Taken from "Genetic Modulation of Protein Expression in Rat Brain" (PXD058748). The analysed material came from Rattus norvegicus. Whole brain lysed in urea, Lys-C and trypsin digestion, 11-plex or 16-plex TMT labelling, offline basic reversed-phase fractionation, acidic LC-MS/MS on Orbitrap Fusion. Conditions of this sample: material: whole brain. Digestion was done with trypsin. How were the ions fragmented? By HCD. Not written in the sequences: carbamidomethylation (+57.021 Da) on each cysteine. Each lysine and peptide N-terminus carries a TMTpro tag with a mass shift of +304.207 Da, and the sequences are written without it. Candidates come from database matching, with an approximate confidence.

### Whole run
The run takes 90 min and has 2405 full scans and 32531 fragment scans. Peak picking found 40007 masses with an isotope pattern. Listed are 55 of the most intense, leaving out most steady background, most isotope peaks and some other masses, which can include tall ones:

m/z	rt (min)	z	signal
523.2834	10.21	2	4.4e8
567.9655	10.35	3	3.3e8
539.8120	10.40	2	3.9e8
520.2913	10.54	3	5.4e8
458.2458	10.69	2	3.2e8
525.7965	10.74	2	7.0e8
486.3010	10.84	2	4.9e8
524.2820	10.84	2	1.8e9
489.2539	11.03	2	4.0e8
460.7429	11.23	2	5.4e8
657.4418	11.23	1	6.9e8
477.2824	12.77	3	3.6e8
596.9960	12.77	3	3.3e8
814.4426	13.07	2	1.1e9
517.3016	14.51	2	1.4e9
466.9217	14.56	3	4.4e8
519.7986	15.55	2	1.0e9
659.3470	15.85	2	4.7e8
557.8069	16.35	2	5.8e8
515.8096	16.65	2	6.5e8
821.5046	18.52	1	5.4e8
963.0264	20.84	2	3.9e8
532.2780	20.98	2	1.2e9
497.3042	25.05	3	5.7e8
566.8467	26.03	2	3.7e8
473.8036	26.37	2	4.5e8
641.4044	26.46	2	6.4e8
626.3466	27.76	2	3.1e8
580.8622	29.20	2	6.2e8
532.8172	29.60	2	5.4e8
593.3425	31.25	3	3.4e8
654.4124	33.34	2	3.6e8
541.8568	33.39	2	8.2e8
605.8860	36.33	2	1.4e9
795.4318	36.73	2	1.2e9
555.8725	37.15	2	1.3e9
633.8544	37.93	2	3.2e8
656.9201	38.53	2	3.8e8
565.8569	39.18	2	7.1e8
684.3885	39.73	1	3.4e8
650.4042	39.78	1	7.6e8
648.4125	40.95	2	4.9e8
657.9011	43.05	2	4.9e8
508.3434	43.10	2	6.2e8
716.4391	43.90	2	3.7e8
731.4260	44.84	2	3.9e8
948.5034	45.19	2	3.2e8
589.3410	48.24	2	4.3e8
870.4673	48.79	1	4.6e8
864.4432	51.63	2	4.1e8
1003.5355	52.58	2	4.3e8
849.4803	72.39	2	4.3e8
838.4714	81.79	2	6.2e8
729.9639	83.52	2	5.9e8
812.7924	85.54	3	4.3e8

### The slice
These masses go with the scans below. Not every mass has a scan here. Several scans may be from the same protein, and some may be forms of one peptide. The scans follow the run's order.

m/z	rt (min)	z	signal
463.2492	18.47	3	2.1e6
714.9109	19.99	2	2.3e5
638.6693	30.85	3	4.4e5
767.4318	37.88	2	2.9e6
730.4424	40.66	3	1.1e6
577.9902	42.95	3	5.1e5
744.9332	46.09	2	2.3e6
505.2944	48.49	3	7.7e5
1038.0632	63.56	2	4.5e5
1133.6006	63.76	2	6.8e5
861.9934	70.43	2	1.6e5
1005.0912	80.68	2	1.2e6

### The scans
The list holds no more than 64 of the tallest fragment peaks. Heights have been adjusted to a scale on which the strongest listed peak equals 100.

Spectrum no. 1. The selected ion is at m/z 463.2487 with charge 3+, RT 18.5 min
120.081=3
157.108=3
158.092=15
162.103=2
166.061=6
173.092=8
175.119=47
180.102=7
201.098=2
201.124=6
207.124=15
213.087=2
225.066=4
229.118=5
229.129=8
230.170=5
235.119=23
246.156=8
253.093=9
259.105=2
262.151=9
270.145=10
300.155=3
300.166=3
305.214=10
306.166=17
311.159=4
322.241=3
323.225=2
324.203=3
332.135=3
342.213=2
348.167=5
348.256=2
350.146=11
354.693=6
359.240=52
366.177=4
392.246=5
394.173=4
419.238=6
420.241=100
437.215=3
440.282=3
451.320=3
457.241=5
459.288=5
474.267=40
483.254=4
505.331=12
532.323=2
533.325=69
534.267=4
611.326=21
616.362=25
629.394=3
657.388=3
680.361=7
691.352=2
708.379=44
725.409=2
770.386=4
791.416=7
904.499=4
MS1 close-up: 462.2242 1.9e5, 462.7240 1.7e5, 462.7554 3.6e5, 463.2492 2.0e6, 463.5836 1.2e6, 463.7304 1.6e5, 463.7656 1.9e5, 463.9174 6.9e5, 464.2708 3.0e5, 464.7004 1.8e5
Leading candidate: DLM[Oxidation]PHDLAR
Estimated confidence: almost certain, 99%
Runners-up: nothing close
Labelled peaks: {"157.11": "y1-H2O", "158.09": "y1-NH3", "175.12": "y1", "201.12": "int(DL-CO)", "207.12": "int(PH-CO)", "229.12": "int(DL)", "229.13": "y2-NH3", "235.12": "int(PH)", "246.16": "y2", "253.09": "int(HD)", "300.16": "int(DLA)", "305.21": "cleaved tag", "306.17": "y5++", "342.21": "y3-NH3", "350.15": "int(PHD)", "354.69": "y6++", "359.24": "y3", "366.18": "int(HDL)", "392.25": "a1", "420.24": "b1", "437.22": "int(HDLA)", "457.24": "prec-H2O+++", "474.27": "y4", "505.33": "a2", "533.33": "b2", "534.27": "int(PHDLA)", "611.33": "y5", "616.36": "b3-CH4SO", "680.36": "b3", "691.35": "y6-NH3", "708.38": "y6", "791.42": "y7-CH4SO", "904.50": "y8-CH4SO"}

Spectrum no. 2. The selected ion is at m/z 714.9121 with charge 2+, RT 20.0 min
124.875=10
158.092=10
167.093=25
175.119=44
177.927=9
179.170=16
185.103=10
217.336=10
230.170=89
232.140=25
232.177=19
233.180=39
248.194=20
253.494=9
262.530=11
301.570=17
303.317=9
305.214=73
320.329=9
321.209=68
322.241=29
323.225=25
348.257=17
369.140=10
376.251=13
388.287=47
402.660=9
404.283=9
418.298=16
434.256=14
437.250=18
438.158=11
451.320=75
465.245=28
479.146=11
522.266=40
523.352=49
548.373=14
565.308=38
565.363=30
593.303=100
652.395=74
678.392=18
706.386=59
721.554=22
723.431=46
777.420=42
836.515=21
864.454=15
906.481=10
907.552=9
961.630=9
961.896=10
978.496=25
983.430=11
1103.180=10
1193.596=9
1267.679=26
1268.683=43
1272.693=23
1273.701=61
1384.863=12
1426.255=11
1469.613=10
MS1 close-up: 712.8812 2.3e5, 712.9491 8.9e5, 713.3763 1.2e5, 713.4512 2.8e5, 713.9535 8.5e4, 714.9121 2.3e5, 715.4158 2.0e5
Leading candidate: CGALASNK
Estimated confidence: almost certain, 99%
Runners-up: nothing close
Labelled peaks: {"305.21": "cleaved tag", "437.25": "a1", "451.32": "y1", "465.25": "b1", "522.27": "b2", "565.31": "a3", "565.36": "y2", "593.30": "b3", "652.40": "y3", "678.39": "a4", "706.39": "b4", "723.43": "y4", "777.42": "b5", "836.52": "y5", "864.45": "b6", "907.55": "y6", "978.50": "b7"}

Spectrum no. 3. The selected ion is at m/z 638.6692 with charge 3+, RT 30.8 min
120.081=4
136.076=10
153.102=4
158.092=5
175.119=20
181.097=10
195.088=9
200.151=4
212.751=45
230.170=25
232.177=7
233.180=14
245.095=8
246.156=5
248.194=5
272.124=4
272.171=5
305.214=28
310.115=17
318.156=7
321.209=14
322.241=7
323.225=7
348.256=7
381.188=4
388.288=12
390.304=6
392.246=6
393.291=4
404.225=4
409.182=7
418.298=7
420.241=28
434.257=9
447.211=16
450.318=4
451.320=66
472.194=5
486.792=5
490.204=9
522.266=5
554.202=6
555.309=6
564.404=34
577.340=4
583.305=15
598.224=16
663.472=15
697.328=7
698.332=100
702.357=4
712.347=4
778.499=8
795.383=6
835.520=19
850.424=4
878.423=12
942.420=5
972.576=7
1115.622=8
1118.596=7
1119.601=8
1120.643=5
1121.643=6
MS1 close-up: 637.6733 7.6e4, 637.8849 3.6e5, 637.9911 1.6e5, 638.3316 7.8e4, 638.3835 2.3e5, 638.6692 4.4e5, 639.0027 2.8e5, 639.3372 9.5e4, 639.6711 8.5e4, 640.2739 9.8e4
Leading candidate: DYDPM[Oxidation]HGDVIK
Estimated confidence: almost certain, 99%
Runners-up: nothing close
Labelled peaks: {"136.08": "imm Y", "195.09": "int(HG)", "245.10": "int(PM[Oxidation])", "272.12": "int(GDV)", "305.21": "cleaved tag", "310.12": "int(HGD)", "392.25": "a1", "409.18": "int(HGDV)", "420.24": "b1", "451.32": "y1", "486.79": "y6++", "554.20": "int(PM[Oxidation]HGD)", "555.31": "a2", "564.40": "y2", "583.31": "b2", "663.47": "y3", "698.33": "b3", "778.50": "y4", "795.38": "b4", "835.52": "y5", "878.42": "b5-CH4SO", "942.42": "b5", "972.58": "y6"}

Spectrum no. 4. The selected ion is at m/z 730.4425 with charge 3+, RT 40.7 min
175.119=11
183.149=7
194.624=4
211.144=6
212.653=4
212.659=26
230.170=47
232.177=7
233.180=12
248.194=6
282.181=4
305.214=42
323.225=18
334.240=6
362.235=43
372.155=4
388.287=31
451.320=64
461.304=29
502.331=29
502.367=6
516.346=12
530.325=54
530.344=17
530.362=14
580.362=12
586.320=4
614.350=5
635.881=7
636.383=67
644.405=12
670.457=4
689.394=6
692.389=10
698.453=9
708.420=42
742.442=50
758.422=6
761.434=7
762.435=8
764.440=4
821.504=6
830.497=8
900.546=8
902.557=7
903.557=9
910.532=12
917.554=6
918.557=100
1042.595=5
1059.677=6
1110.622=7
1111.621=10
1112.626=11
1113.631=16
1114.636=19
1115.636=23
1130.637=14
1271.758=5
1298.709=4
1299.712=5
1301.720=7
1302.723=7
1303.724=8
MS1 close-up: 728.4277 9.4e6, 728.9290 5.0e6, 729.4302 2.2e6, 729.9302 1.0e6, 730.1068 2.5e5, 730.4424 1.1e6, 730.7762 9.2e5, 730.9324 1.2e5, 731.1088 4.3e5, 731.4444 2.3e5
Leading candidate: GPAPKPDPLAGEK
Estimated confidence: almost certain, 99%
Runners-up: nothing close
Labelled peaks: {"183.15": "int(PL-CO)", "211.14": "int(PL)", "282.18": "int(PLA)", "305.21": "cleaved tag", "334.24": "a1", "362.24": "b1", "451.32": "y1", "502.33": "a3", "502.37": "int(PK-CO)", "530.33": "b3", "530.34": "b5++", "530.36": "int(PK)", "580.36": "y2", "636.38": "b7++", "698.45": "int(PAPK)", "708.42": "y4", "742.44": "int(PKPD)", "821.50": "y5", "830.50": "y10++", "900.55": "y6-H2O", "910.53": "int(PAPKPD)", "918.56": "y6", "1059.68": "b5", "1112.63": "y8-H2O", "1130.64": "y8", "1271.76": "b7"}

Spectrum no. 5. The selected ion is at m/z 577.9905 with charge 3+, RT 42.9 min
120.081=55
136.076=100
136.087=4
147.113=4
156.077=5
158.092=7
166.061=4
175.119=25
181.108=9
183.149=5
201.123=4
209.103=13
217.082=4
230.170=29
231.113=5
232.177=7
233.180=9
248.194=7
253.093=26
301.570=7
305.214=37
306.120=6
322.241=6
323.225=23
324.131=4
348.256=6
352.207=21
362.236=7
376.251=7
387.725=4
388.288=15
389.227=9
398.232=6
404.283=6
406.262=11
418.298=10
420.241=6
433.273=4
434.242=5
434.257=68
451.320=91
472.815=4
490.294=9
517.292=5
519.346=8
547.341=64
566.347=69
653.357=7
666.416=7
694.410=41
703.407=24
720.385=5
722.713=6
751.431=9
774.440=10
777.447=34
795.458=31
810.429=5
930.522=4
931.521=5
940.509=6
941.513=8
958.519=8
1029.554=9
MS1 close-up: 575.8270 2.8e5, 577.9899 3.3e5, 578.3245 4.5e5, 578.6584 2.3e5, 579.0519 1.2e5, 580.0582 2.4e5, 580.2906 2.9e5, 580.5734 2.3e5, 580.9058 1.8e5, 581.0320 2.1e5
Leading candidate: EIFTYAHDK
Estimated confidence: almost certain, 99%
Runners-up: nothing close
Labelled peaks: {"120.08": "imm F", "136.08": "imm Y", "181.11": "int(AH-CO)", "209.10": "int(AH)", "253.09": "int(HD)", "305.21": "cleaved tag", "324.13": "int(AHD)", "352.21": "y3++", "387.73": "y4++", "406.26": "a1", "434.26": "b1", "451.32": "y1", "519.35": "a2", "547.34": "b2", "566.35": "y2", "666.42": "a3", "694.41": "b3", "703.41": "y3", "774.44": "y4", "777.45": "b4-H2O", "795.46": "b4", "930.52": "a5", "931.52": "a5 13C", "940.51": "b5-H2O", "958.52": "b5", "1029.55": "b6"}

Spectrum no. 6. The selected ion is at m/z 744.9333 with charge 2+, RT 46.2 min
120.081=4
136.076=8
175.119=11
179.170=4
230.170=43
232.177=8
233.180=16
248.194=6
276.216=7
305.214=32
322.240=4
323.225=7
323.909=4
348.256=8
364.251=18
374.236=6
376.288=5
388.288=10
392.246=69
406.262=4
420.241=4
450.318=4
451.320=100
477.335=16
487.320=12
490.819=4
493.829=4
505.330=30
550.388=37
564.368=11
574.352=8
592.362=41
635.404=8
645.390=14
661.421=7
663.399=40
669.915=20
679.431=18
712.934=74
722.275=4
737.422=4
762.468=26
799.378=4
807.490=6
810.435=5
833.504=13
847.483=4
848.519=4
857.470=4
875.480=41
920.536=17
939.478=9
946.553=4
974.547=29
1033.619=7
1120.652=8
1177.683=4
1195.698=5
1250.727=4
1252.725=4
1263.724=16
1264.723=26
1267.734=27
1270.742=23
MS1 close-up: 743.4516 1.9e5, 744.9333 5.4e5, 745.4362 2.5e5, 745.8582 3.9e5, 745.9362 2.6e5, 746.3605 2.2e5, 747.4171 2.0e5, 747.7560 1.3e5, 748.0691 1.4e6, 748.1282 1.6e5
Leading candidate: SLSAM[Oxidation]EVK
Estimated confidence: almost certain, 99%
Runners-up: nothing close
Labelled peaks: {"305.21": "cleaved tag", "364.25": "a1", "392.25": "b1", "451.32": "y1", "477.34": "a2", "487.32": "b2-H2O", "505.33": "b2", "550.39": "y2", "564.37": "a3", "574.35": "b3-H2O", "592.36": "b3", "635.40": "a4", "645.39": "b4-H2O", "661.42": "y3-H2O", "663.40": "b4", "679.43": "y3", "712.93": "prec-CH4SO++", "762.47": "y4-CH4SO", "810.44": "b5", "833.50": "y5-CH4SO", "875.48": "b6-CH4SO", "920.54": "y6-CH4SO", "939.48": "b6", "974.55": "b7-CH4SO", "1033.62": "y7-CH4SO"}

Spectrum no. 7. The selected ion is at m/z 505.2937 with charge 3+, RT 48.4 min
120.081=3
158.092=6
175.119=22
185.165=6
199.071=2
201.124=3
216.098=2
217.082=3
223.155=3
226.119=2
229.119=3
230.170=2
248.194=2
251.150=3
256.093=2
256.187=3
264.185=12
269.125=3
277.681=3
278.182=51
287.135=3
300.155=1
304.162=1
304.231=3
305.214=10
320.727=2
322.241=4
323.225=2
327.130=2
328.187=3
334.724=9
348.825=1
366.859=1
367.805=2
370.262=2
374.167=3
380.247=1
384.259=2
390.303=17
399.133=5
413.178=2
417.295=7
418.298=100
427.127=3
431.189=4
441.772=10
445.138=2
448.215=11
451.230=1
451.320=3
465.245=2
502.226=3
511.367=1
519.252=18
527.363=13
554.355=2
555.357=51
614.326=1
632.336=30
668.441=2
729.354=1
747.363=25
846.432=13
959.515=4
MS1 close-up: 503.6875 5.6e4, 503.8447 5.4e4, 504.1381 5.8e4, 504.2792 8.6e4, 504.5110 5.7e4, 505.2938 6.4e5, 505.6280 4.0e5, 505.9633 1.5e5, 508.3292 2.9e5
Leading candidate: LHLVDLAGSER
Estimated confidence: highly likely, 85%
Runners-up: IHLVDLAGSER (less likely, 10%)
I/L variants: identical fragment masses.
Labelled peaks (top candidate): {"158.09": "y1-NH3", "175.12": "y1", "199.07": "int(SE-H2O)", "201.12": "int(DL-CO)", "216.10": "y4-NH3++", "217.08": "int(SE)", "223.16": "int(HL-CO)", "229.12": "int(DL)", "251.15": "int(HL)", "278.18": "b2++", "287.14": "y2-NH3", "300.16": "int(DLA)", "304.16": "y2", "305.21": "cleaved tag", "328.19": "int(LVD)", "334.72": "b3++", "374.17": "y3-NH3", "384.26": "b4++", "390.30": "a1", "418.30": "b1", "431.19": "y4-NH3", "441.77": "b5++", "448.22": "y4", "465.25": "int(HLVD)", "502.23": "y5-NH3", "519.25": "y5", "527.36": "a2", "555.36": "b2", "614.33": "y6-H2O", "632.34": "y6", "668.44": "b3", "729.35": "y7-H2O", "747.36": "y7", "846.43": "y8", "959.52": "y9"}

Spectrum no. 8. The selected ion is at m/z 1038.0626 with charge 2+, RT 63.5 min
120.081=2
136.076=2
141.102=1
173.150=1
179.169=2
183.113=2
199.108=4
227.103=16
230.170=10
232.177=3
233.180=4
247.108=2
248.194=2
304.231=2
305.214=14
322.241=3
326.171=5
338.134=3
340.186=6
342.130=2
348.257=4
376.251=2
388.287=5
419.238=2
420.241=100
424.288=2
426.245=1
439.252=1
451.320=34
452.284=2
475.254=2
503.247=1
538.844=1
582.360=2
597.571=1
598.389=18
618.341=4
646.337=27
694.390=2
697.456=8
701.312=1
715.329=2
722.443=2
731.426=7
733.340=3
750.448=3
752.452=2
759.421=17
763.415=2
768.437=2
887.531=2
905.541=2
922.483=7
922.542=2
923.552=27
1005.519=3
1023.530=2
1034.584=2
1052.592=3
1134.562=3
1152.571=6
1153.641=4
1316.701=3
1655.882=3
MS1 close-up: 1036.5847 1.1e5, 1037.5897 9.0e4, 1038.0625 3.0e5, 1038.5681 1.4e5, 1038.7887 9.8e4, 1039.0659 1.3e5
Leading candidate: DPEIYTEPEVFK
Estimated confidence: almost certain, 99%
Runners-up: nothing close
Labelled peaks: {"120.08": "imm F", "136.08": "imm Y", "199.11": "int(PE-CO)", "227.10": "int(PE)", "305.21": "cleaved tag", "326.17": "int(PEV)", "340.19": "int(PEI)", "420.24": "b1", "451.32": "y1", "503.25": "int(PEIY)", "598.39": "y2", "618.34": "a3", "646.34": "b3", "697.46": "y3", "731.43": "a4", "733.34": "int(PEIYTE)", "759.42": "b4", "905.54": "y5-H2O", "922.48": "b5", "923.55": "y5", "1005.52": "b6-H2O", "1023.53": "b6", "1034.58": "y6-H2O", "1052.59": "y6", "1134.56": "b7-H2O", "1152.57": "b7", "1153.64": "y7", "1316.70": "y8", "1655.88": "y11"}

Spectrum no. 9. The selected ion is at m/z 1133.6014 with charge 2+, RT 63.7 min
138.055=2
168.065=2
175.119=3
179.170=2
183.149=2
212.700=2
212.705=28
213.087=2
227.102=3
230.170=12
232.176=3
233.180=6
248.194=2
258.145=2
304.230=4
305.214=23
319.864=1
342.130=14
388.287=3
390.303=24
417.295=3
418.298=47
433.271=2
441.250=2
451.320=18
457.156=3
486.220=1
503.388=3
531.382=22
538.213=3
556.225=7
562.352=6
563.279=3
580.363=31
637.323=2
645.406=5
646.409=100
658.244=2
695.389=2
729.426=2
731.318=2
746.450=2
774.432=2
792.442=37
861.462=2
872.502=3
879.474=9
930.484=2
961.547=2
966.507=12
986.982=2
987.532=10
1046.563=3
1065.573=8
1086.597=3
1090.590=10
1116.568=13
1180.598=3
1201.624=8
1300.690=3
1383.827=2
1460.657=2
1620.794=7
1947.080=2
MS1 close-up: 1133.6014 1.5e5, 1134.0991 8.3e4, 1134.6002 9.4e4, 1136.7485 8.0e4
Leading candidate: LLDPEDVDVSSPDEK
Estimated confidence: almost certain, 99%
Runners-up: nothing close
Labelled peaks: {"213.09": "int(DP)", "227.10": "int(PE)", "305.21": "cleaved tag", "342.13": "int(DPE)", "390.30": "a1", "418.30": "b1", "451.32": "y1", "457.16": "int(DPED)", "503.39": "a2", "531.38": "b2", "556.23": "int(PEDVD)", "562.35": "y2-H2O", "580.36": "y2", "646.41": "b3", "695.39": "y3", "774.43": "y4-H2O", "792.44": "y4", "861.46": "y5-H2O", "872.50": "b5", "879.47": "y5", "966.51": "y6", "987.53": "b6", "1065.57": "y7", "1086.60": "b7", "1180.60": "y8", "1201.62": "b8", "1300.69": "b9", "1620.79": "y12"}

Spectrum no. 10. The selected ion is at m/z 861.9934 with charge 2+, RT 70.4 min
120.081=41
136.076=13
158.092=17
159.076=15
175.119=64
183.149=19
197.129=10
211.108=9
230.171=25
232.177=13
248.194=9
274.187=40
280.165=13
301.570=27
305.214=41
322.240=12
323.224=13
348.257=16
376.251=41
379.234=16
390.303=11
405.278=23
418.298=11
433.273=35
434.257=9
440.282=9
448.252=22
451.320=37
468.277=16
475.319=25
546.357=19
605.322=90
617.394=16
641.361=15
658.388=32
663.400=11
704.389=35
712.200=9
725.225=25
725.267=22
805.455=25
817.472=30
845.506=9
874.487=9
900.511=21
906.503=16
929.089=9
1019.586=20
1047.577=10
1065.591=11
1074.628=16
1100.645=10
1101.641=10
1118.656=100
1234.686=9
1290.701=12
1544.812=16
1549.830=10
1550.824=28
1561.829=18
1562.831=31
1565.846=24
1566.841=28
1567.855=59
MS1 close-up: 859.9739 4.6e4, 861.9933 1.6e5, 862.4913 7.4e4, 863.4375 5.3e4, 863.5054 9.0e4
Leading candidate: QGDVLTFPISVSR
Estimated confidence: almost certain, 99%
Runners-up: nothing close
Labelled peaks: {"120.08": "imm F", "158.09": "y1-NH3", "175.12": "y1", "305.21": "cleaved tag", "405.28": "a1", "433.27": "b1", "448.25": "y4", "605.32": "b3", "641.36": "y6-NH3", "658.39": "y6", "704.39": "b4", "805.46": "y7", "817.47": "b5", "900.51": "b6-H2O", "906.50": "y8", "1019.59": "y9", "1047.58": "b7-H2O", "1065.59": "b7", "1100.65": "y10-H2O", "1101.64": "y10-H2O 13C", "1118.66": "y10", "1290.70": "y12"}

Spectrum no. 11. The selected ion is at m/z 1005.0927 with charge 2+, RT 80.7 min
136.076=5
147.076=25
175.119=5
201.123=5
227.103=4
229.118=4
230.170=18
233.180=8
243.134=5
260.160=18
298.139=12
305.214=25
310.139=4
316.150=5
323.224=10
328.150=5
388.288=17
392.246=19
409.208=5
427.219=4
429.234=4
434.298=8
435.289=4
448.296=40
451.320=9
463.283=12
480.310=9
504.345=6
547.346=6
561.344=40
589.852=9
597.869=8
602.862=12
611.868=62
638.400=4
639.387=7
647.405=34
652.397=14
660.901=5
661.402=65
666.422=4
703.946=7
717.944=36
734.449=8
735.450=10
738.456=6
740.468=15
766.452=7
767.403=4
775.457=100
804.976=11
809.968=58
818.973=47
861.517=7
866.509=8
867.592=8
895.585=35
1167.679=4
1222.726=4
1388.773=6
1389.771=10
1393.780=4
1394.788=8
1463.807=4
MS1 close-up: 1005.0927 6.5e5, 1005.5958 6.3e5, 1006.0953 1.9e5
Leading candidate: SAKPETVIDSLLQ
Estimated confidence: almost certain, 99%
Runners-up: nothing close
Labelled peaks: {"147.08": "y1", "201.12": "int(TV)", "227.10": "int(PE)", "229.12": "int(ID)", "243.13": "y2-NH3", "260.16": "y2", "298.14": "int(IDS-H2O)", "305.21": "cleaved tag", "310.14": "int(PET-H2O)", "316.15": "int(IDS)", "328.15": "int(PET)", "392.25": "b1", "427.22": "int(PETV)", "429.23": "int(TVID)", "435.29": "a2", "463.28": "b2", "504.35": "int(AK)", "602.86": "b6-H2O++", "611.87": "b6++", "652.40": "b7-H2O++", "661.40": "b7++", "717.94": "b8++", "766.45": "b9-H2O++", "775.46": "b9++", "809.97": "b10-H2O++", "818.97": "b10++", "866.51": "b11-H2O++", "867.59": "a3", "895.59": "b3", "1222.73": "b6"}

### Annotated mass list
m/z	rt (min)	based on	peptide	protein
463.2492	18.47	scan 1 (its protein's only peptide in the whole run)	DLM[Oxidation]PHDLAR	Hadhb (rests on one peptide)
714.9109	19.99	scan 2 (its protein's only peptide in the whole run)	CGALASNK	Ctu1 (rests on one peptide)
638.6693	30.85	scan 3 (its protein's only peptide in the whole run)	DYDPM[Oxidation]HGDVIK	Lyn (rests on one peptide)
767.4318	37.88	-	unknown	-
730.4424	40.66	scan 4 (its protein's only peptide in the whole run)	GPAPKPDPLAGEK	Cd2ap (rests on one peptide)
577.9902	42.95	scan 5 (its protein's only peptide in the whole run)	EIFTYAHDK	Nr1d1 (rests on one peptide)
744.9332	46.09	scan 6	SLSAM[Oxidation]EVK	Aars1
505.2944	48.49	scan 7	LHLVDLAGSER	Kinesin-like protein (A6HED4)
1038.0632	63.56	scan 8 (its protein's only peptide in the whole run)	DPEIYTEPEVFK	Ptgis (rests on one peptide)
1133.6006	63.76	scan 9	LLDPEDVDVSSPDEK	Dst
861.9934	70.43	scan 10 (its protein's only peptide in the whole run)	QGDVLTFPISVSR	Tmem132d (rests on one peptide)
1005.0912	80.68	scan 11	SAKPETVIDSLLQ	Kinesin-like protein (A6HED4)

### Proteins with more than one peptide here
- Scans 7 and 11: 2 peptides of Kinesin-like protein (rCG_33740, A6HED4). These scans cover residues 216-226 and 657-669 of its 669 residues.